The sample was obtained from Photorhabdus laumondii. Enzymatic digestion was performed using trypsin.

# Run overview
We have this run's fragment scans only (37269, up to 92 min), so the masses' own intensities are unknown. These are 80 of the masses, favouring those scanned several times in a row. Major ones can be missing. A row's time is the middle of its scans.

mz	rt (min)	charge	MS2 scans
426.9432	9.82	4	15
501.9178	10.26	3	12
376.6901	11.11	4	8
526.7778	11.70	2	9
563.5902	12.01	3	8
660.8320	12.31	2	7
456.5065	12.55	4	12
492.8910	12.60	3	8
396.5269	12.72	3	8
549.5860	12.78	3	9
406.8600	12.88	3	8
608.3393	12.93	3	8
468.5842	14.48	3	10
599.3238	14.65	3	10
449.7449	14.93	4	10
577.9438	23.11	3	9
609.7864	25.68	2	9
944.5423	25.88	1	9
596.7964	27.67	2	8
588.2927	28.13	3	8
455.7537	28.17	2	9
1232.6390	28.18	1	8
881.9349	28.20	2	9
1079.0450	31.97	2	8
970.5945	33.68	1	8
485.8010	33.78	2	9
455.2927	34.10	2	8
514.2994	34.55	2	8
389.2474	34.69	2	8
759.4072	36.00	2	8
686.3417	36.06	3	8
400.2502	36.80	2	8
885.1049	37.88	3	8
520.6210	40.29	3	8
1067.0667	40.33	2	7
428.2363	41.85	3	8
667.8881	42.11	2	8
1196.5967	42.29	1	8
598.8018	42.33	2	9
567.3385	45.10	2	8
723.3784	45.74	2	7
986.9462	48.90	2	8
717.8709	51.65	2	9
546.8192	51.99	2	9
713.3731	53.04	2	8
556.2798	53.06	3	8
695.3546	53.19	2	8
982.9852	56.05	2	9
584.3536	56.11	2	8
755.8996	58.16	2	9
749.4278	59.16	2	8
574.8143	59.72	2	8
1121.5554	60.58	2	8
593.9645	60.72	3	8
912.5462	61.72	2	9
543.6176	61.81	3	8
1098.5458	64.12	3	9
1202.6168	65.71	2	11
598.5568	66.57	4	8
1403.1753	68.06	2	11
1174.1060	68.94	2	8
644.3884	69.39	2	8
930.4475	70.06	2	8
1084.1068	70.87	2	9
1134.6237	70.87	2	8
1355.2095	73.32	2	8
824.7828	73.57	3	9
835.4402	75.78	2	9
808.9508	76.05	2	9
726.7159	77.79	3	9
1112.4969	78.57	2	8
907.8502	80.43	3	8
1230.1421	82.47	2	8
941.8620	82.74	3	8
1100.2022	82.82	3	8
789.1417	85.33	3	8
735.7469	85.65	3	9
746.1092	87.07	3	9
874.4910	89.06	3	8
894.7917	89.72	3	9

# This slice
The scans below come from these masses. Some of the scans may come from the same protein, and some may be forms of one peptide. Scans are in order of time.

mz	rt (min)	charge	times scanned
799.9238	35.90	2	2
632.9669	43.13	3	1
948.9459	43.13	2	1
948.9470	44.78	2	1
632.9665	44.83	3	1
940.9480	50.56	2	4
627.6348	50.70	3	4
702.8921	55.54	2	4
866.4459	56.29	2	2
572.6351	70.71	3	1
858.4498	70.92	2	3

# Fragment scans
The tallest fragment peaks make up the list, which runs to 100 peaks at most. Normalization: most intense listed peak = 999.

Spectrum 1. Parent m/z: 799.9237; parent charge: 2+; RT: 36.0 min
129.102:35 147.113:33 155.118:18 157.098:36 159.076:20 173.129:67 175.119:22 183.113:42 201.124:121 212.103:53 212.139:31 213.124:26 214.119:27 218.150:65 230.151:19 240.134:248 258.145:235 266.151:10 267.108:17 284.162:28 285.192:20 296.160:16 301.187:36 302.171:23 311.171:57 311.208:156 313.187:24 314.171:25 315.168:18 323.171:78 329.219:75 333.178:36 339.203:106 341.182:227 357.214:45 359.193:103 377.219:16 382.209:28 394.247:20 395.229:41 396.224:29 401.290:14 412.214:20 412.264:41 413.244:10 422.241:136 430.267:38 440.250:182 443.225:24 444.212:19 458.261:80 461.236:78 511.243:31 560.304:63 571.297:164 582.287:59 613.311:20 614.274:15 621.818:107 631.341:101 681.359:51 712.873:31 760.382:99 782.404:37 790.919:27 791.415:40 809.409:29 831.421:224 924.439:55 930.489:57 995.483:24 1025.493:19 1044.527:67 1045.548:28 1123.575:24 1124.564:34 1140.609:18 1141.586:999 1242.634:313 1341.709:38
Identified fragments:
  147.113 y1 +K
  218.150 y2 +A
  333.178 y3 +N[Deamidated]
  461.236 y4 +Q
  560.304 y5 +V
  631.341 y6 +A
  760.382 y7 +E
  831.421 y8 +A
  930.489 y9 +V
  1044.527 y10 +N
  1141.586 y11 +P
  571.297 y11++
  1242.634 y12 +T
  621.818 y12++
  1341.709 y13 +V
  157.098 b2 +VG
  258.145 b3 +T
  357.214 b4 +V
  458.261 b5 +T
  201.124 y2-NH3
  315.168 y3-H2O
  443.225 y4-H2O
  444.212 y4-NH3
  1123.575 y11-H2O
  1124.564 y11-NH3
  613.311 y12-NH3++
  712.873 y14-H2O++
  240.134 b3-H2O
  339.203 b4-H2O
  440.250 b5-H2O
  129.102 a2
  230.151 a3
  329.219 a4
  430.267 a5
  790.919 precursor-H2O++
  791.415 precursor-NH3++
  159.076 GT internal
  212.103 PN internal
  214.119 NV internal
  284.162 TVT-H2O internal
  302.171 TVT internal
  311.171 PNV internal
  359.193 GTVT internal
  382.209 PNVA internal
  412.214 VTPN internal
  582.287 PNVAEA internal
  1045.548 y10 M+1
ID: VGTVTPNVAEAVQN[Deamidated]AK 0.98
Source protein: Large ribosomal subunit protein uL1 (rplA, Q7N9A7)

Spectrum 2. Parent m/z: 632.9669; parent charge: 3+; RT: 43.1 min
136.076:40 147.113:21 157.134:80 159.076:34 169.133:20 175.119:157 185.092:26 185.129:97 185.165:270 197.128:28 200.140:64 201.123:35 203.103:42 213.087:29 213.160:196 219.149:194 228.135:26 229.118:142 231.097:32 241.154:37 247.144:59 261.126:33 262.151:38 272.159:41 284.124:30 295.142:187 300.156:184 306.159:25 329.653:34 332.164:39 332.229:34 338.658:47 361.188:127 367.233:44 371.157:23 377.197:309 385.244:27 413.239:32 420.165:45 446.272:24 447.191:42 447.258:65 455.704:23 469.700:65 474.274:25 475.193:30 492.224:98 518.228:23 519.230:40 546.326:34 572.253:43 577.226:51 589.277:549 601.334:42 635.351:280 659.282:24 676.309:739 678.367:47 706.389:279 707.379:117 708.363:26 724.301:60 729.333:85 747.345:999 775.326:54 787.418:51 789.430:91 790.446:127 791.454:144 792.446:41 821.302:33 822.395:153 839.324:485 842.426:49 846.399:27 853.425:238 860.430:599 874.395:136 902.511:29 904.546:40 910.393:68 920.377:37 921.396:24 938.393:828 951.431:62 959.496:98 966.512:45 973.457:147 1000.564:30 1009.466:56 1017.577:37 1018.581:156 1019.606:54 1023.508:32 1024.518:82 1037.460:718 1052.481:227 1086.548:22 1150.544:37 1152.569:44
Identified fragments:
  175.119 y1 +R
  306.159 y2 +M
  377.197 y3 +A
  492.224 y4 +D
  589.277 y5 +P
  295.142 y5++
  676.309 y6 +S
  338.658 y6++
  747.345 y7 +A
  860.430 y8 +I
  959.496 y9 +V
  577.226 b5
  724.301 b6 +F
  839.324 b7 +D
  420.165 b7++
  938.393 b8 +V
  469.700 b8++
  1037.460 b9 +V
  519.230 b9++
  1150.544 b10 +I
  475.193 y4-NH3
  572.253 y5-NH3
  659.282 y6-NH3
  329.653 y6-H2O++
  729.333 y7-H2O
  842.426 y8-H2O
  775.326 b7-CH4SO
  874.395 b8-CH4SO
  920.377 b8-H2O
  973.457 b9-CH4SO
  1086.548 b10-CH4SO
  910.393 a8
  1009.466 a9
  157.134 IA-CO internal
  159.076 AS internal
  185.092 SP internal
  185.129 IA internal
  185.165 VI-CO internal
  213.087 PD internal
  213.160 VI internal
  272.159 IAS internal
  284.124 PDA internal
  371.157 ASPD internal
  921.396 b8-H2O M+1
ID: KGEM[Oxidation]DFDVVIASPDAMR 0.99
Source protein: Large ribosomal subunit protein uL1 (rplA, Q7N9A7)
Probable second peptide in the scan: FVNILMVDGKK (2+, m/z 632.36): y1 147.113, b2 247.144, y3 332.229, b3 361.188, y4 447.258, b4 474.274, y5 546.326, y7 790.446, y9 1017.577

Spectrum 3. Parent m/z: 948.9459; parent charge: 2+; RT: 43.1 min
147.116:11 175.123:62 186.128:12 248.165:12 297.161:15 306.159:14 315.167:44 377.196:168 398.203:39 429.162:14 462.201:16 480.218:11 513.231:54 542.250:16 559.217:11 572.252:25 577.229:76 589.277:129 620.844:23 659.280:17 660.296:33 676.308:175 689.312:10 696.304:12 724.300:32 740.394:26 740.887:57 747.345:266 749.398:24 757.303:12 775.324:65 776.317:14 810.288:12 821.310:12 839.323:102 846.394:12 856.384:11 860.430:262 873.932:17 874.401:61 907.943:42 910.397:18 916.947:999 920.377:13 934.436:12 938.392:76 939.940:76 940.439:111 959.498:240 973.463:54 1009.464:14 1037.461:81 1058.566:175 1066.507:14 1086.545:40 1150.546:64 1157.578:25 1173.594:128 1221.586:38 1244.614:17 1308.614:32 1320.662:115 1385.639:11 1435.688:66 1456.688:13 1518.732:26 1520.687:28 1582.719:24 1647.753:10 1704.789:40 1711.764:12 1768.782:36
The same neutral mass as scan 2, in a different charge state and at about the same time. Shared peaks include scan 2's b10, y2, y3, y5, y6, y7, y8 and y9.
Identified fragments:
  306.159 y2 +MR
  377.196 y3 +A
  589.277 y5 +PD
  676.308 y6 +S
  747.345 y7 +A
  860.430 y8 +I
  959.498 y9 +V
  1058.566 y10 +V
  1173.594 y11 +D
  1320.662 y12 +F
  1435.688 y13 +D
  1582.719 y14 +M[Oxidation]
  1711.764 y15 +E
  856.384 y15++
  1768.782 y16 +G
  315.167 b3 +KGE
  462.201 b4 +M[Oxidation]
  577.229 b5 +D
  724.300 b6 +F
  839.323 b7 +D
  938.392 b8 +V
  1037.461 b9 +V
  1150.546 b10 +I
  1221.586 b11 +A
  1308.614 b12 +S
  1520.687 b14 +PD
  572.252 y5-NH3
  659.280 y6-NH3
  1518.732 y14-CH4SO
  1647.753 y15-CH4SO
  1704.789 y16-CH4SO
  398.203 b4-CH4SO
  513.231 b5-CH4SO
  559.217 b5-H2O
  660.296 b6-CH4SO
  775.324 b7-CH4SO
  821.310 b7-H2O
  874.401 b8-CH4SO
  920.377 b8-H2O
  973.463 b9-CH4SO
  1086.545 b10-CH4SO
  1157.578 b11-CH4SO
  1244.614 b12-CH4SO
  1456.688 b14-CH4SO
  696.304 a6
  910.397 a8
  1009.464 a9
  916.947 precursor-CH4SO++
  939.940 precursor-H2O++
  940.439 precursor-NH3++
  776.317 b7-CH4SO M+1
ID: KGEM[Oxidation]DFDVVIASPDAMR 0.99
Source protein: Large ribosomal subunit protein uL1 (rplA, Q7N9A7)

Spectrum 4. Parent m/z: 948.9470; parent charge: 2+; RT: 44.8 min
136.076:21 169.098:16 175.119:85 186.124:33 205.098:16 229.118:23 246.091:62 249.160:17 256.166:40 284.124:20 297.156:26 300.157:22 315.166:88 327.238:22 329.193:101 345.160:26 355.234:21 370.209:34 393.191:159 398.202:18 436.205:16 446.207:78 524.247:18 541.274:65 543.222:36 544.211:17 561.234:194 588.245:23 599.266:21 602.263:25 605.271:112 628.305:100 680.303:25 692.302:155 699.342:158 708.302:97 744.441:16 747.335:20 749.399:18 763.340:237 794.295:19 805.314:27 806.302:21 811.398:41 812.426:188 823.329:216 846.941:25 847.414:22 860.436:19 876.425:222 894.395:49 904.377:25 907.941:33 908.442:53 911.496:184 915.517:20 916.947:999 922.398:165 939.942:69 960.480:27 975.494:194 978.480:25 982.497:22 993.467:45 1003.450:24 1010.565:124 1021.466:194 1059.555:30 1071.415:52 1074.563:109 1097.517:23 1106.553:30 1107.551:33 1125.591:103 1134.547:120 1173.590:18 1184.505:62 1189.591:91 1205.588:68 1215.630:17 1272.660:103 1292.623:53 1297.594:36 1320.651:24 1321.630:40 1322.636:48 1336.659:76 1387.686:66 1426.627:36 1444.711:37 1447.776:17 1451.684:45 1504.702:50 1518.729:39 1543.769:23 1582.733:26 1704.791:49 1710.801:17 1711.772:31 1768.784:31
Same precursor as scan 3, but 2 min later. A modification may sit on another residue here, which would move the fragments between the two sites. The peaks in common include that scan's b3, y14, y15 and y16.
Identified fragments:
  175.119 y1 +R
  393.191 y3 +AM[Oxidation]
  605.271 y5 +PD
  692.302 y6 +S
  763.340 y7 +A
  876.425 y8 +I
  975.494 y9 +V
  1074.563 y10 +V
  1189.591 y11 +D
  1336.659 y12 +F
  1451.684 y13 +D
  1582.733 y14 +M
  1711.772 y15 +E
  1768.784 y16 +G
  186.124 b2 +KG
  315.166 b3 +E
  446.207 b4 +M
  561.234 b5 +D
  708.302 b6 +F
  823.329 b7 +D
  922.398 b8 +V
  1021.466 b9 +V
  1134.547 b10 +I
  1205.588 b11 +A
  1292.623 b12 +S
  1504.702 b14 +PD
  329.193 y3-CH4SO
  541.274 y5-CH4SO
  588.245 y5-NH3
  628.305 y6-CH4SO
  699.342 y7-CH4SO
  812.426 y8-CH4SO
  911.496 y9-CH4SO
  1010.565 y10-CH4SO
  1125.591 y11-CH4SO
  1272.660 y12-CH4SO
  1387.686 y13-CH4SO
  1518.729 y14-CH4SO
  1704.791 y16-CH4SO
  169.098 b2-NH3
  297.156 b3-H2O
  543.222 b5-H2O
  544.211 b5-NH3
  805.314 b7-H2O
  806.302 b7-NH3
  1003.450 b9-H2O
  680.303 a6
  894.395 a8
  993.467 a9
  1106.553 a10
  916.947 precursor-CH4SO++
  939.942 precursor-H2O++
  284.124 PDA internal
  1107.551 a10 M+1
ID: KGEMDFDVVIASPDAM[Oxidation]R 0.99
Source protein: Large ribosomal subunit protein uL1 (rplA, Q7N9A7)

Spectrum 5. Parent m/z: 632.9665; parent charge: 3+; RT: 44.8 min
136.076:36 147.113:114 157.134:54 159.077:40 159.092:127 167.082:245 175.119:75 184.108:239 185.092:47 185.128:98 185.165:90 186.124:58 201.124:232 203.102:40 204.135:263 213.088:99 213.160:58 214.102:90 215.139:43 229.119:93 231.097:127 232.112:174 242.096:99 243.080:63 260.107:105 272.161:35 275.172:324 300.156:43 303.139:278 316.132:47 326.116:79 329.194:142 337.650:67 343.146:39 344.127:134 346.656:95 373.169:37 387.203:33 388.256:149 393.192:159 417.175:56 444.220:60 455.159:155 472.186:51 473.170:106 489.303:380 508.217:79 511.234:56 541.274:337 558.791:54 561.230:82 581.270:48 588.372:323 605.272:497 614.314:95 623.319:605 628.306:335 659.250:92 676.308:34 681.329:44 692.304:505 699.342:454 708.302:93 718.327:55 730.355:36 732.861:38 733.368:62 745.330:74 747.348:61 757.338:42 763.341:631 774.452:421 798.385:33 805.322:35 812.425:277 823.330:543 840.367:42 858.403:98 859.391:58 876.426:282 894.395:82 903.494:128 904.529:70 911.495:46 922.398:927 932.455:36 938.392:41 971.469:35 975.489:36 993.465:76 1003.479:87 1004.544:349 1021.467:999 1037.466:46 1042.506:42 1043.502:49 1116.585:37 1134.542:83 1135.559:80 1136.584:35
Same neutral mass as scan 4, at another charge and at about the same time. The peaks in common include that scan's b10, y1, y3, y5, y6, y7, y8 and y9.
Identified fragments:
  175.119 y1 +R
  393.192 y3 +AM[Oxidation]
  508.217 y4 +D
  605.272 y5 +P
  303.139 y5++
  692.304 y6 +S
  346.656 y6++
  763.341 y7 +A
  876.426 y8 +I
  975.489 y9 +V
  186.124 b2 +KG
  561.230 b5 +EMD
  708.302 b6 +F
  823.330 b7 +D
  922.398 b8 +V
  1021.467 b9 +V
  511.234 b9++
  1134.542 b10 +I
  329.194 y3-CH4SO
  444.220 y4-CH4SO
  541.274 y5-CH4SO
  628.306 y6-CH4SO
  337.650 y6-H2O++
  699.342 y7-CH4SO
  745.330 y7-H2O
  373.169 y7-H2O++
  812.425 y8-CH4SO
  859.391 y8-NH3
  911.495 y9-CH4SO
  805.322 b7-H2O
  894.395 a8
  993.465 a9
  272.161 IAS internal
  1135.559 b10 M+1
ID: KGEMDFDVVIASPDAM[Oxidation]R 0.99
Source protein: Large ribosomal subunit protein uL1 (rplA, Q7N9A7)
Probable second peptide in the scan: KHFESTPDTMEIIATIHGEGYR (4+, m/z 633.81): y5 581.270, y6 718.327, b6 730.355, y8 932.455, y10 1116.585

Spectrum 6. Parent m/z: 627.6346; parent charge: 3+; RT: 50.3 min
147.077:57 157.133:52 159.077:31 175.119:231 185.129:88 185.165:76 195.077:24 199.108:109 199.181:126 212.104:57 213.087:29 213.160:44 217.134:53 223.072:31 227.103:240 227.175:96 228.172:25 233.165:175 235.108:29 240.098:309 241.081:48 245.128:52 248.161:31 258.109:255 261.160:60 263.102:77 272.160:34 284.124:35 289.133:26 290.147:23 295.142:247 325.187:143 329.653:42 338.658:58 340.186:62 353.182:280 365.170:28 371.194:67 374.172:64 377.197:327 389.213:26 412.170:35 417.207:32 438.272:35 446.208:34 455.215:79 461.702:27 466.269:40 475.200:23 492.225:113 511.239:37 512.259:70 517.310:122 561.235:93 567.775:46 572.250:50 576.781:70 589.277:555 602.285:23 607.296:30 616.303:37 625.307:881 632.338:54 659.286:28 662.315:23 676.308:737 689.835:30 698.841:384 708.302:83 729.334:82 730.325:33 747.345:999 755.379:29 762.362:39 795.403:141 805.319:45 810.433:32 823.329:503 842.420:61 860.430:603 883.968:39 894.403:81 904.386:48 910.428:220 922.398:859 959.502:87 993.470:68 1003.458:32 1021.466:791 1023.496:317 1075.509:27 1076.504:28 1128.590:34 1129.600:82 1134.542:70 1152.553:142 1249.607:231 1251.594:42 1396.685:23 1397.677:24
Compared with scan 3, the neutral mass is about 16.00 Da lighter. The peaks in common include that scan's y3, y5, y6, y7, y8 and y9. Shifted by that mass: that scan's b4 to 446.208, b5 to 561.235, b6 to 708.302, b7 to 823.329, b8 to 922.398.
Identified fragments:
  175.119 y1 +R
  377.197 y3 +AM
  492.225 y4 +D
  589.277 y5 +P
  295.142 y5++
  676.308 y6 +S
  338.658 y6++
  747.345 y7 +A
  860.430 y8 +I
  959.502 y9 +V
  446.208 b4
  561.235 b5 +D
  708.302 b6 +F
  823.329 b7 +D
  412.170 b7++
  922.398 b8 +V
  461.702 b8++
  1021.466 b9 +V
  511.239 b9++
  1134.542 b10 +I
  567.775 b10++
  289.133 y2-NH3
  475.200 y4-NH3
  572.250 y5-NH3
  659.286 y6-NH3
  329.653 y6-H2O++
  729.334 y7-H2O
  730.325 y7-NH3
  365.170 y7-H2O++
  842.420 y8-H2O
  805.319 b7-H2O
  904.386 b8-H2O
  1003.458 b9-H2O
  894.403 a8
  993.470 a9
  157.133 IA-CO internal
  159.077 AS internal
  185.129 IA internal
  185.165 VI-CO internal
  213.087 PD internal
  213.160 VI internal
  235.108 DF-CO internal
  263.102 DF internal
  272.160 IAS internal
  284.124 PDA internal
ID: KGEMDFDVVIASPDAMR 0.99
Source protein: Large ribosomal subunit protein uL1 (rplA, Q7N9A7)
Probable second peptide in the scan: EQIIFPEIDYDKVDR (3+, m/z 627.32): b2 258.109, y2 290.147, b3 371.194, y3 389.213, y4 517.310, y5 632.338, y6 795.403, y7 910.428, y9 1152.553, y10 1249.607, y11 1396.685

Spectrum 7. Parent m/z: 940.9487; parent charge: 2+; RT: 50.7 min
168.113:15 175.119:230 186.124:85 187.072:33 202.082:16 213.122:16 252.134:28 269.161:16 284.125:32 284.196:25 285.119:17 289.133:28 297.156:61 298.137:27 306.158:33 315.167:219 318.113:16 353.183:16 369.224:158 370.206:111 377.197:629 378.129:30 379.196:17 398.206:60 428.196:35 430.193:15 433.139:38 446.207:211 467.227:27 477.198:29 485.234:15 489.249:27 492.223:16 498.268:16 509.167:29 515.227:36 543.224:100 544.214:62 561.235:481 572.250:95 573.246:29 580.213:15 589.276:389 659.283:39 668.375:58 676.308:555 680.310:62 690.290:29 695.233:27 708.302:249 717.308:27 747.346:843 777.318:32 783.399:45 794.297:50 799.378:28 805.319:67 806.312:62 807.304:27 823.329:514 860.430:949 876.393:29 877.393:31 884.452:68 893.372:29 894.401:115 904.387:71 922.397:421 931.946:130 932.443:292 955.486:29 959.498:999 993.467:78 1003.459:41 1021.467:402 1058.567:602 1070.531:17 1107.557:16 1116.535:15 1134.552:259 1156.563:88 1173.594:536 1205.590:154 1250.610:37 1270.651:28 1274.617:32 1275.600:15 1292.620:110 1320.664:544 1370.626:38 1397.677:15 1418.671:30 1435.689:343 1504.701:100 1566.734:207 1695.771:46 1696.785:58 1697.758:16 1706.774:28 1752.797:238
Same neutral mass as scan 6, in a different charge state and at about the same time. The peaks in common include scan 6's y1, y3, y4, y5, y6, y7, y8 and y9.
Identified fragments:
  175.119 y1 +R
  306.158 y2 +M
  377.197 y3 +A
  492.223 y4 +D
  589.276 y5 +P
  676.308 y6 +S
  747.346 y7 +A
  860.430 y8 +I
  959.498 y9 +V
  1058.567 y10 +V
  1173.594 y11 +D
  1320.664 y12 +F
  1435.689 y13 +D
  1566.734 y14 +M
  1695.771 y15 +E
  1752.797 y16 +G
  186.124 b2 +KG
  315.167 b3 +E
  446.207 b4 +M
  561.235 b5 +D
  708.302 b6 +F
  823.329 b7 +D
  922.397 b8 +V
  1021.467 b9 +V
  1134.552 b10 +I
  1205.590 b11 +A
  1292.620 b12 +S
  1504.701 b14 +PD
  1706.774 b16 +AM
  289.133 y2-NH3
  572.250 y5-NH3
  659.283 y6-NH3
  1156.563 y11-NH3
  1418.671 y13-NH3
  168.113 b2-H2O
  297.156 b3-H2O
  298.137 b3-NH3
  428.196 b4-H2O
  543.224 b5-H2O
  690.290 b6-H2O
  805.319 b7-H2O
  904.387 b8-H2O
  1003.459 b9-H2O
  1116.535 b10-H2O
  1274.617 b12-H2O
  1275.600 b12-NH3
  680.310 a6
  894.401 a8
  993.467 a9
  931.946 precursor-H2O++
  932.443 precursor-NH3++
  187.072 GE internal
  284.125 PDA internal
  284.196 VIA internal
  318.113 GEM internal
  378.129 DFD internal
  433.139 GEMD internal
  477.198 DFDV internal
  509.167 MDFD internal
  573.246 y5-NH3 M+1
  806.312 b7-H2O M+1
  807.304 b7-H2O M+2
  1696.785 y15 M+1
ID: KGEMDFDVVIASPDAMR 0.99
Source protein: Large ribosomal subunit protein uL1 (rplA, Q7N9A7)

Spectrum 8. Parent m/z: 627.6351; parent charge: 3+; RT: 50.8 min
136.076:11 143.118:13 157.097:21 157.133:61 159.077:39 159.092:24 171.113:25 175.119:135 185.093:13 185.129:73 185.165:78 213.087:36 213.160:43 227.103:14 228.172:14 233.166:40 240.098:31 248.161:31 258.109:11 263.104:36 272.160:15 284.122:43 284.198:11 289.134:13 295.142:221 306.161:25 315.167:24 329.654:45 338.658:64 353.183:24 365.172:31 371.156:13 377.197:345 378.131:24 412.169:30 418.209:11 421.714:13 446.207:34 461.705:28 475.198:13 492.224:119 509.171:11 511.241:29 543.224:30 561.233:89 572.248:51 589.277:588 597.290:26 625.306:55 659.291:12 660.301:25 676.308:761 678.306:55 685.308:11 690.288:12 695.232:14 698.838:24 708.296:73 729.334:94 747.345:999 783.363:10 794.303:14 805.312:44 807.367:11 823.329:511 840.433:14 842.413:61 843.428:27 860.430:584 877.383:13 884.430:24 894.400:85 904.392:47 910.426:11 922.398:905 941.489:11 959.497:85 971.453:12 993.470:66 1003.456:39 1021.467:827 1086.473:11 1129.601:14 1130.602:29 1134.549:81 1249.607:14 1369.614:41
Same neutral mass as scan 7, at another charge and at about the same time. The peaks in common include scan 7's y2, y3, y4, y5, y6, y7, y8 and y9.
Identified fragments:
  175.119 y1 +R
  306.161 y2 +M
  377.197 y3 +A
  492.224 y4 +D
  589.277 y5 +P
  295.142 y5++
  676.308 y6 +S
  338.658 y6++
  747.345 y7 +A
  860.430 y8 +I
  959.497 y9 +V
  315.167 b3 +KGE
  446.207 b4 +M
  561.233 b5 +D
  708.296 b6 +F
  823.329 b7 +D
  412.169 b7++
  922.398 b8 +V
  461.705 b8++
  1021.467 b9 +V
  511.241 b9++
  1134.549 b10 +I
  289.134 y2-NH3
  475.198 y4-NH3
  572.248 y5-NH3
  329.654 y6-H2O++
  729.334 y7-H2O
  365.172 y7-H2O++
  842.413 y8-H2O
  421.714 y8-H2O++
  941.489 y9-H2O
  543.224 b5-H2O
  690.288 b6-H2O
  805.312 b7-H2O
  904.392 b8-H2O
  1003.456 b9-H2O
  418.209 a4
  894.400 a8
  993.470 a9
  157.097 SP-CO internal
  157.133 IA-CO internal
  159.077 AS internal
  185.093 SP internal
  185.129 IA internal
  185.165 VI-CO internal
  213.087 PD internal
  213.160 VI internal
  263.104 DF internal
  272.160 IAS internal
  284.122 PDA internal
  284.198 VIA internal
  371.156 ASPD internal
  378.131 DFD internal
  509.171 MDFD internal
  843.428 y8-H2O M+1
ID: KGEMDFDVVIASPDAMR 0.99
Source protein: Large ribosomal subunit protein uL1 (rplA, Q7N9A7)

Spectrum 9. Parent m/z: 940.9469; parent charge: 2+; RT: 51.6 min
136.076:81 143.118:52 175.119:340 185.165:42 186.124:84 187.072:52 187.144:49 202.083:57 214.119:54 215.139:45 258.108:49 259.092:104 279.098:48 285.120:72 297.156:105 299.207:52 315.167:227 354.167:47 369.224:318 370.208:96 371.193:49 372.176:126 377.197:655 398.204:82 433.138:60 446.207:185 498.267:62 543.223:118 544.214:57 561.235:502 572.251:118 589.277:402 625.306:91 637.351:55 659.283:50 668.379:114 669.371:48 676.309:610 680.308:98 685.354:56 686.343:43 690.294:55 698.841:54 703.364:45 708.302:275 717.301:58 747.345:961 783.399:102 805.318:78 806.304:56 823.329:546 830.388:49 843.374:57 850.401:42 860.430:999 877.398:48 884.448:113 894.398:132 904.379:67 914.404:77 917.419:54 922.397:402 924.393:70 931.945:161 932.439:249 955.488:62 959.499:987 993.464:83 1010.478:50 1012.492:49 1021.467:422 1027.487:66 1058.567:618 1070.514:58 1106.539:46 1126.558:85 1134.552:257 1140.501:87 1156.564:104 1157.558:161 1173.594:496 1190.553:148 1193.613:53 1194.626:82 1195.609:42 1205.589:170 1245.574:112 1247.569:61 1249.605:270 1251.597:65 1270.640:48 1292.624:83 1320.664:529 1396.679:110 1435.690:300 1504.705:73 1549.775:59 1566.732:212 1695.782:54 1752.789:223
The same neutral mass as scan 6, in a different charge state. Shared peaks include scan 6's b10, y1, y3, y5, y6, y7, y8 and y9.
Identified fragments:
  175.119 y1 +R
  377.197 y3 +AM
  589.277 y5 +PD
  676.309 y6 +S
  747.345 y7 +A
  860.430 y8 +I
  959.499 y9 +V
  1058.567 y10 +V
  1173.594 y11 +D
  1320.664 y12 +F
  1435.690 y13 +D
  1566.732 y14 +M
  1695.782 y15 +E
  1752.789 y16 +G
  186.124 b2 +KG
  315.167 b3 +E
  446.207 b4 +M
  561.235 b5 +D
  708.302 b6 +F
  823.329 b7 +D
  922.397 b8 +V
  1021.467 b9 +V
  1134.552 b10 +I
  1205.589 b11 +A
  1292.624 b12 +S
  1504.705 b14 +PD
  572.251 y5-NH3
  659.283 y6-NH3
  1156.564 y11-NH3
  297.156 b3-H2O
  543.223 b5-H2O
  690.294 b6-H2O
  805.318 b7-H2O
  806.304 b7-NH3
  904.379 b8-H2O
  680.308 a6
  894.398 a8
  993.464 a9
  931.945 precursor-H2O++
  932.439 precursor-NH3++
  187.072 GE internal
  433.138 GEMD internal
ID: KGEMDFDVVIASPDAMR 0.99
Source protein: Large ribosomal subunit protein uL1 (rplA, Q7N9A7)

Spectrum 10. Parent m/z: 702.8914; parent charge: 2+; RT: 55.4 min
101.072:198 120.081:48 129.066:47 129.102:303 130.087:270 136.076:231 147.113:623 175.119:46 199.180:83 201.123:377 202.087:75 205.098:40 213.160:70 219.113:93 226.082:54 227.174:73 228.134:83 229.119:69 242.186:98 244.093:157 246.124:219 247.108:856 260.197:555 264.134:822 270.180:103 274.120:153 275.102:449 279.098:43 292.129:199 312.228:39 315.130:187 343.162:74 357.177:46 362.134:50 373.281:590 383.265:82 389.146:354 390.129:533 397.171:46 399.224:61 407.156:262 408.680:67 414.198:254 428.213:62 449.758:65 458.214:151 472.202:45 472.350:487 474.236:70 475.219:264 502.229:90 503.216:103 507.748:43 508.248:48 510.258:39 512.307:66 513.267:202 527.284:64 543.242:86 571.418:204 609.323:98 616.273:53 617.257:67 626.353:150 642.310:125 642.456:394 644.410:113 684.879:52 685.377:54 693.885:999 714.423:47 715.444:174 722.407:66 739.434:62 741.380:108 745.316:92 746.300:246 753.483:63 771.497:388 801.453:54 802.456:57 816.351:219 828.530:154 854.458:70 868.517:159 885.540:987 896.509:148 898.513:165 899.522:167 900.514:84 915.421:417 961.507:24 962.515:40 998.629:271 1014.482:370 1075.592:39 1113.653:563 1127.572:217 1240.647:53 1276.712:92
Identified fragments:
  147.113 y1 +K
  260.197 y2 +L
  373.281 y3 +L
  472.350 y4 +V
  571.418 y5 +V
  642.456 y6 +A
  771.497 y7 +E
  885.540 y8 +N
  998.629 y9 +I
  1113.653 y10 +D
  1276.712 y11 +Y
  292.129 b2 +QY
  407.156 b3 +D
  129.102 y1-H2O
  130.087 y1-NH3
  242.186 y2-H2O
  753.483 y7-H2O
  868.517 y8-NH3
  274.120 b2-H2O
  275.102 b2-NH3
  389.146 b3-H2O
  390.129 b3-NH3
  502.229 b4-H2O
  503.216 b4-NH3
  616.273 b5-H2O
  617.257 b5-NH3
  745.316 b6-H2O
  746.300 b6-NH3
  816.351 b7-H2O
  915.421 b8-H2O
  1014.482 b9-H2O
  1127.572 b10-H2O
  1240.647 b11-H2O
  101.072 a1
  264.134 a2
  693.885 precursor-H2O++
  199.180 LL-CO internal
  201.123 DI-CO internal
  213.160 VL internal
  226.082 NE-H2O internal
  227.174 LL internal
  228.134 IN internal
  229.119 DI internal
  244.093 NE internal
  270.180 AVV internal
  279.098 YD internal
  312.228 VVL internal
  315.130 NEA internal
  343.162 DIN internal
  357.177 INE internal
  383.265 AVVL internal
  399.224 EAVV internal
  414.198 NEAV internal
  428.213 INEA internal
  472.202 DINE internal
  136.076 imm Y
ID: QYDINEAVVLLK 0.99
Source protein: Large ribosomal subunit protein uL1 (rplA, Q7N9A7)

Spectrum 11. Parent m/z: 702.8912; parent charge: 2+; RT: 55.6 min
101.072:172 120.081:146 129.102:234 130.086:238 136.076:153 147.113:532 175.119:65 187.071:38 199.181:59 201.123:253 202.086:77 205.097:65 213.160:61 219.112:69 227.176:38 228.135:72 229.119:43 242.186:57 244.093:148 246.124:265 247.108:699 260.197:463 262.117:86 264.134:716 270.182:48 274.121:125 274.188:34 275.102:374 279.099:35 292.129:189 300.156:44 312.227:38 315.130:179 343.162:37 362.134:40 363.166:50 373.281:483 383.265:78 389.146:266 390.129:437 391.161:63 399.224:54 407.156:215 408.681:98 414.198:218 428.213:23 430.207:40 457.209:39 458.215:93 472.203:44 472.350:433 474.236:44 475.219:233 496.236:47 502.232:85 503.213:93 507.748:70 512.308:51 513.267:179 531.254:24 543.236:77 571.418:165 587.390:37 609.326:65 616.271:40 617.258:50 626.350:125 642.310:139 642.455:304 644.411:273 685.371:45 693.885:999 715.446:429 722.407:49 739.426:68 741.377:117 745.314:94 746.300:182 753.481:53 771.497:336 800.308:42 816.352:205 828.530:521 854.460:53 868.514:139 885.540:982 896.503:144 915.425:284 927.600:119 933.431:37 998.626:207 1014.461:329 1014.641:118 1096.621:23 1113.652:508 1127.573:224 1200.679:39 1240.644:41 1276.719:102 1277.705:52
The same precursor as scan 10 and at about the same time. The peaks in common include scan 10's y4, y5, y6, y7, y8, y9, y10 and y11.
Identified fragments:
  147.113 y1 +K
  260.197 y2 +L
  373.281 y3 +L
  472.350 y4 +V
  571.418 y5 +V
  642.455 y6 +A
  771.497 y7 +E
  885.540 y8 +N
  998.626 y9 +I
  1113.652 y10 +D
  1276.719 y11 +Y
  292.129 b2 +QY
  407.156 b3 +D
  933.431 b8
  129.102 y1-H2O
  130.086 y1-NH3
  242.186 y2-H2O
  753.481 y7-H2O
  868.514 y8-NH3
  1096.621 y10-NH3
  274.121 b2-H2O
  275.102 b2-NH3
  389.146 b3-H2O
  390.129 b3-NH3
  502.232 b4-H2O
  503.213 b4-NH3
  616.271 b5-H2O
  617.258 b5-NH3
  745.314 b6-H2O
  746.300 b6-NH3
  816.352 b7-H2O
  915.425 b8-H2O
  1127.573 b10-H2O
  101.072 a1
  264.134 a2
  693.885 precursor-H2O++
  199.181 LL-CO internal
  201.123 DI-CO internal
  213.160 VL internal
  227.176 LL internal
  228.135 IN internal
  229.119 DI internal
  244.093 NE internal
  270.182 AVV internal
  279.099 YD internal
  300.156 EAV internal
  312.227 VVL internal
  315.130 NEA internal
  343.162 DIN internal
  383.265 AVVL internal
  399.224 EAVV internal
  414.198 NEAV internal
  428.213 INEA internal
  472.203 DINE internal
  136.076 imm Y
  1277.705 y11 M+1
ID: QYDINEAVVLLK 0.99
Source protein: Large ribosomal subunit protein uL1 (rplA, Q7N9A7)
Probable second peptide in the scan: FGGESVLAGSIIVR (2+, m/z 702.90): y1 175.119, b2 205.097, b3 262.117, y2 274.188, b4 391.161, y5 587.390, y6 644.411, y7 715.446, y8 828.530, y9 927.600, y10 1014.641, y12 1200.679

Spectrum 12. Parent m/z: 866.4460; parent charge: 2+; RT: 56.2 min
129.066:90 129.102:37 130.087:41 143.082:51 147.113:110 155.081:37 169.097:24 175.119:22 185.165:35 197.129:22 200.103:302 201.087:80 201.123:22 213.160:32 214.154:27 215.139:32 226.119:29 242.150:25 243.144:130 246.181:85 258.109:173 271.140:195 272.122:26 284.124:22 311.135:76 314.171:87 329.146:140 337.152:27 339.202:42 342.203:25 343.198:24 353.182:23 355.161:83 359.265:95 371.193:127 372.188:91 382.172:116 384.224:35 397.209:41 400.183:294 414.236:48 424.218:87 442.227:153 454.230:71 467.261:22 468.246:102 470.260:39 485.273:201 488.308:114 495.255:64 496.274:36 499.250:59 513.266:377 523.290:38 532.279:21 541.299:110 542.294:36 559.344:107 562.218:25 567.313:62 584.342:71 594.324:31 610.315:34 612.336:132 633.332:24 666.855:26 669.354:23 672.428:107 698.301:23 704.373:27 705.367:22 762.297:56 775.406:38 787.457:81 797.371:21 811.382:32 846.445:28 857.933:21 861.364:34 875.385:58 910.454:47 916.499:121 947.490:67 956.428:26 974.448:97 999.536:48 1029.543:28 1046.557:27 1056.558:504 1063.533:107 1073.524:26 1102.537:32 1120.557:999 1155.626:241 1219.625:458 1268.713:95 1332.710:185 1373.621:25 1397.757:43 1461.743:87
Identified fragments:
  147.113 y1 +K
  246.181 y2 +V
  359.265 y3 +L
  488.308 y4 +E
  559.344 y5 +A
  672.428 y6 +L
  787.457 y7 +D
  916.499 y8 +E
  1063.533 y9 +M[Oxidation]
  1120.557 y10 +G
  1219.625 y11 +V
  610.315 y11++
  1332.710 y12 +L
  666.855 y12++
  1461.743 y13 +E
  143.082 b2 +AA
  200.103 b3 +G
  271.140 b4 +A
  400.183 b5 +E
  513.266 b6 +L
  612.336 b7 +V
  669.354 b8 +G
  1373.621 b14
  129.102 y1-H2O
  130.087 y1-NH3
  999.536 y9-CH4SO
  1056.558 y10-CH4SO
  1102.537 y10-H2O
  1155.626 y11-CH4SO
  1268.713 y12-CH4SO
  1397.757 y13-CH4SO
  382.172 b5-H2O
  495.255 b6-H2O
  594.324 b7-H2O
  243.144 a4
  372.188 a5
  485.273 a6
  584.342 a7
  857.933 precursor-NH3++
  129.066 AG internal
  185.165 LV-CO internal
  201.087 AE internal
  213.160 LV internal
  258.109 GAE internal
  314.171 AEL internal
  329.146 AGAE internal
  342.203 ELV internal
  371.193 GAEL internal
ID: AAGAELVGM[Oxidation]EDLAELVK 0.99
Source protein: Large ribosomal subunit protein uL1 (rplA, Q7N9A7)
Probable second peptide in the scan: QIFAVTSSVGPGSANMVTAAATATANR (3+, m/z 865.11): y1 175.119, b2 242.150, y5 532.279, y6 633.332, y7 704.373, y8 775.406, y9 846.445, y10 947.490, y11 1046.557

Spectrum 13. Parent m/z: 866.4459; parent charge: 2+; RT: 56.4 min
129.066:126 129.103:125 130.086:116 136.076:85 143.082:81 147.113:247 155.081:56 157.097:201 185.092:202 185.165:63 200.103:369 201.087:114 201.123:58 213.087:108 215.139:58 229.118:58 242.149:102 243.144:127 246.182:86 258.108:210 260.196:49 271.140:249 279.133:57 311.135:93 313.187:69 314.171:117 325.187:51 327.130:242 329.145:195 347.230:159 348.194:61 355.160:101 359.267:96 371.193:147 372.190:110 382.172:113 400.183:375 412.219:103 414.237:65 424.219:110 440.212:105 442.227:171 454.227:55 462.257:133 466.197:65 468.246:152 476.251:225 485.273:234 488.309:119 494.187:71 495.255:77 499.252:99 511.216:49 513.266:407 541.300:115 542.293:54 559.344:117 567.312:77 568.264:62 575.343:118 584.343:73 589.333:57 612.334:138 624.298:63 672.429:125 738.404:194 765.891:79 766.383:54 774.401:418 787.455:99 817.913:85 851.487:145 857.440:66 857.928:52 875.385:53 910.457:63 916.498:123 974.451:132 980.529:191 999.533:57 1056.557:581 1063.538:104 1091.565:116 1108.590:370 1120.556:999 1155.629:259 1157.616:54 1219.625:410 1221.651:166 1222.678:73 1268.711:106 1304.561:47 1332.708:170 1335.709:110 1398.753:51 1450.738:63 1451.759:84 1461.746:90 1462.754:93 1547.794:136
The same precursor as scan 12 and at about the same time. Recurring here: that scan's y6, y7, y8, y9, y10, y11, y12 and y13.
Identified fragments:
  147.113 y1 +K
  246.182 y2 +V
  359.267 y3 +L
  488.309 y4 +E
  559.344 y5 +A
  672.429 y6 +L
  787.455 y7 +D
  916.498 y8 +E
  1063.538 y9 +M[Oxidation]
  1120.556 y10 +G
  1219.625 y11 +V
  1332.708 y12 +L
  1461.746 y13 +E
  143.082 b2 +AA
  200.103 b3 +G
  271.140 b4 +A
  400.183 b5 +E
  513.266 b6 +L
  612.334 b7 +V
  129.103 y1-H2O
  130.086 y1-NH3
  999.533 y9-CH4SO
  1056.557 y10-CH4SO
  1155.629 y11-CH4SO
  1268.711 y12-CH4SO
  382.172 b5-H2O
  495.255 b6-H2O
  243.144 a4
  372.190 a5
  485.273 a6
  584.343 a7
  857.440 precursor-H2O++
  857.928 precursor-NH3++
  258.108 GAE internal
  314.171 AEL internal
  329.145 AGAE internal
  371.193 GAEL internal
  1462.754 y13 M+1
ID: AAGAELVGM[Oxidation]EDLAELVK 0.99
Source protein: Large ribosomal subunit protein uL1 (rplA, Q7N9A7)

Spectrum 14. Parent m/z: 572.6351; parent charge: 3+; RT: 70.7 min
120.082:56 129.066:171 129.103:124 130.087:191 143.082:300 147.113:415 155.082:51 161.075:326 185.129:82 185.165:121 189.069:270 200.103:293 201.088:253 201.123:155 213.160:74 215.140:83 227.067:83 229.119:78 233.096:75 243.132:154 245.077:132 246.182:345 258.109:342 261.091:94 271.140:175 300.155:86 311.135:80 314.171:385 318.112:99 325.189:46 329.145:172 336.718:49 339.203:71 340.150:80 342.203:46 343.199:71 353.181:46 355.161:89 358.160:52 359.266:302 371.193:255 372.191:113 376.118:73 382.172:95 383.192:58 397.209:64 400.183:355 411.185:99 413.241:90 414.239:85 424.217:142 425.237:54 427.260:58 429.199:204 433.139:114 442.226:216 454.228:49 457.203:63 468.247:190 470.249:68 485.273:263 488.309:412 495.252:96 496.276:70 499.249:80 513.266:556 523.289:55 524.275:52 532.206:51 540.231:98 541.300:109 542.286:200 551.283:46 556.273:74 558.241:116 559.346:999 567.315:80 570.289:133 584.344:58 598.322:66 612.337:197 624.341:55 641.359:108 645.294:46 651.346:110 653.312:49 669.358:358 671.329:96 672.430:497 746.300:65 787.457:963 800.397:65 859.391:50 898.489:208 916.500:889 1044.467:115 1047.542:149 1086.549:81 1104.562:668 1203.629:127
Relative to scan 13, the neutral mass is about 15.99 Da lighter. The peaks in common include scan 13's y1, y2, y3, y4, y5, y6, y7 and y8. Shifted by that mass: that scan's y9 to 1047.542, y10 to 1104.562, y11 to 1203.629.
Identified fragments:
  147.113 y1 +K
  246.182 y2 +V
  359.266 y3 +L
  488.309 y4 +E
  559.346 y5 +A
  672.430 y6 +L
  336.718 y6++
  787.457 y7 +D
  916.500 y8 +E
  1047.542 y9 +M
  524.275 y9++
  1104.562 y10 +G
  1203.629 y11 +V
  143.082 b2 +AA
  200.103 b3 +G
  271.140 b4 +A
  400.183 b5 +E
  513.266 b6 +L
  612.337 b7 +V
  669.358 b8 +G
  800.397 b9 +M
  1044.467 b11 +ED
  129.103 y1-H2O
  130.087 y1-NH3
  898.489 y8-H2O
  1086.549 y10-H2O
  382.172 b5-H2O
  495.252 b6-H2O
  651.346 b8-H2O
  372.191 a5
  485.273 a6
  584.344 a7
  641.359 a8
  129.066 AG internal
  161.075 GM-CO internal
  185.129 LA internal
  185.165 LV-CO internal
  189.069 GM internal
  201.088 AE internal
  201.123 DL-CO internal
  213.160 LV internal
  215.140 EL-CO internal
  227.067 ED-H2O internal
  229.119 DL internal
  233.096 ME-CO internal
  243.132 EL internal
  245.077 ED internal
  258.109 GAE internal
  261.091 ME internal
  300.155 DLA internal
  314.171 AEL internal
  318.112 GME internal
  329.145 AGAE internal
  340.150 EDL-H2O internal
  342.203 ELV internal
  358.160 EDL internal
  371.193 GAEL internal
  376.118 MED internal
  413.241 AELV internal
  427.260 LAEL internal
  429.199 EDLA internal
  433.139 GMED internal
ID: AAGAELVGMEDLAELVK 0.99
Source protein: Large ribosomal subunit protein uL1 (rplA, Q7N9A7)

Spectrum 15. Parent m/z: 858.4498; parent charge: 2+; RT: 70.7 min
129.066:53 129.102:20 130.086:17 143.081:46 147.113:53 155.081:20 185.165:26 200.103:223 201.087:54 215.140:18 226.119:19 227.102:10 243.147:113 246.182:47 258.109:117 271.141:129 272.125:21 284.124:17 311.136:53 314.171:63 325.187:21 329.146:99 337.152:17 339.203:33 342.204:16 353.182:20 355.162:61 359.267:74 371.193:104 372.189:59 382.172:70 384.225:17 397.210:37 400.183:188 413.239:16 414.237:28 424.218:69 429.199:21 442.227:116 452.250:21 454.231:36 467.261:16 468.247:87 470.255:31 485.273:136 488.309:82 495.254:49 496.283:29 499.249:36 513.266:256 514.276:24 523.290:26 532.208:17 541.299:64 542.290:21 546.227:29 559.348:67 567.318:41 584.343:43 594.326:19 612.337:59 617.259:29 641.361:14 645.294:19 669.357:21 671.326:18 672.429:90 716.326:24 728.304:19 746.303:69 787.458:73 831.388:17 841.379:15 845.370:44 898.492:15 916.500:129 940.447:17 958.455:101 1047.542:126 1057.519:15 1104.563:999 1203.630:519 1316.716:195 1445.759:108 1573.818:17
Same neutral mass as scan 14, in a different charge state and at about the same time. The peaks in common include that scan's y4, y5, y6, y7, y8, y9, y10 and y11.
Identified fragments:
  147.113 y1 +K
  246.182 y2 +V
  359.267 y3 +L
  488.309 y4 +E
  559.348 y5 +A
  672.429 y6 +L
  787.458 y7 +D
  916.500 y8 +E
  1047.542 y9 +M
  1104.563 y10 +G
  1203.630 y11 +V
  1316.716 y12 +L
  1445.759 y13 +E
  1573.818 y15 +GA
  143.081 b2 +AA
  200.103 b3 +G
  271.141 b4 +A
  400.183 b5 +E
  513.266 b6 +L
  612.337 b7 +V
  669.357 b8 +G
  129.102 y1-H2O
  130.086 y1-NH3
  898.492 y8-H2O
  382.172 b5-H2O
  495.254 b6-H2O
  594.326 b7-H2O
  243.147 a4
  372.189 a5
  485.273 a6
  584.343 a7
  641.361 a8
  129.066 AG internal
  201.087 AE internal
  258.109 GAE internal
  314.171 AEL internal
  329.146 AGAE internal
  342.204 ELV internal
  371.193 GAEL internal
  413.239 AELV internal
  429.199 EDLA internal
  514.276 b6 M+1
ID: AAGAELVGMEDLAELVK 0.99
Source protein: Large ribosomal subunit protein uL1 (rplA, Q7N9A7)

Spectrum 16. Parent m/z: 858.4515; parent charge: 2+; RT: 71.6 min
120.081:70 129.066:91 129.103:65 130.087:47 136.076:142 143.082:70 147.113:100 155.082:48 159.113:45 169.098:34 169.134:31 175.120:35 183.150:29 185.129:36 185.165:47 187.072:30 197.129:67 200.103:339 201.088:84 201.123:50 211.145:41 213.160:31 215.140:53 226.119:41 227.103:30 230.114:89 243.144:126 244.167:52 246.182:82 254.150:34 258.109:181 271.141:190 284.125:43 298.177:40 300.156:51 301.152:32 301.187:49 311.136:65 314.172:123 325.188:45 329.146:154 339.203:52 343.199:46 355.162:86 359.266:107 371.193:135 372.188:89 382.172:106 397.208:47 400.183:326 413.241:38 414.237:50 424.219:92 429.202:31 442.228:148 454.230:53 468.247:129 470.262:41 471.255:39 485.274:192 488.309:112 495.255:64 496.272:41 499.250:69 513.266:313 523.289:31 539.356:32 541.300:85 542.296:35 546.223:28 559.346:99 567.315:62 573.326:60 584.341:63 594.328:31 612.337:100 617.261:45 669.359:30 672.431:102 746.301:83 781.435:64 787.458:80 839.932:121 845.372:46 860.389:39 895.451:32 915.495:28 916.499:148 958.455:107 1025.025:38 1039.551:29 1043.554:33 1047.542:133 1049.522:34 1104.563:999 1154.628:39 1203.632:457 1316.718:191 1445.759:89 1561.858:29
The same precursor as scan 15. Shared peaks include scan 15's y6, y7, y8, y9, y10, y11, y12 and y13.
Identified fragments:
  147.113 y1 +K
  246.182 y2 +V
  359.266 y3 +L
  488.309 y4 +E
  559.346 y5 +A
  672.431 y6 +L
  787.458 y7 +D
  916.499 y8 +E
  1047.542 y9 +M
  1104.563 y10 +G
  1203.632 y11 +V
  1316.718 y12 +L
  1445.759 y13 +E
  143.082 b2 +AA
  200.103 b3 +G
  271.141 b4 +A
  400.183 b5 +E
  513.266 b6 +L
  612.337 b7 +V
  669.359 b8 +G
  129.103 y1-H2O
  130.087 y1-NH3
  382.172 b5-H2O
  495.255 b6-H2O
  594.328 b7-H2O
  243.144 a4
  372.188 a5
  485.274 a6
  584.341 a7
  129.066 AG internal
  185.129 LA internal
  185.165 LV-CO internal
  201.088 AE internal
  213.160 LV internal
  258.109 GAE internal
  300.156 DLA internal
  314.172 AEL internal
  329.146 AGAE internal
  371.193 GAEL internal
  413.241 AELV internal
  429.202 EDLA internal
ID: AAGAELVGMEDLAELVK 0.99
Source protein: Large ribosomal subunit protein uL1 (rplA, Q7N9A7)

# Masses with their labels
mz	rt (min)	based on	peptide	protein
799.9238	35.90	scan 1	VGTVTPNVAEAVQN[Deamidated]AK	rplA
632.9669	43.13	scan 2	KGEM[Oxidation]DFDVVIASPDAMR	rplA
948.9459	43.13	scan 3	KGEM[Oxidation]DFDVVIASPDAMR	rplA
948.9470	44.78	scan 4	KGEMDFDVVIASPDAM[Oxidation]R	rplA
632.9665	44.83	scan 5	KGEMDFDVVIASPDAM[Oxidation]R	rplA
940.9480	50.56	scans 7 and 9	KGEMDFDVVIASPDAMR	rplA
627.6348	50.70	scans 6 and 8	KGEMDFDVVIASPDAMR	rplA
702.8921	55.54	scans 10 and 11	QYDINEAVVLLK	rplA
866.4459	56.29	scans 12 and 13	AAGAELVGM[Oxidation]EDLAELVK	rplA
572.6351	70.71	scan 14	AAGAELVGMEDLAELVK	rplA
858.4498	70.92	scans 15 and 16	AAGAELVGMEDLAELVK	rplA

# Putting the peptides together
- Scans 1, 2, 3, 4, 5, 6, 7, 8, 9, 10, 11, 12, 13, 14, 15 and 16: 4 peptides of Large ribosomal subunit protein uL1 (rplA, Q7N9A7). These scans cover residues 20-31, 89-122 and 142-157 of its 233 residues.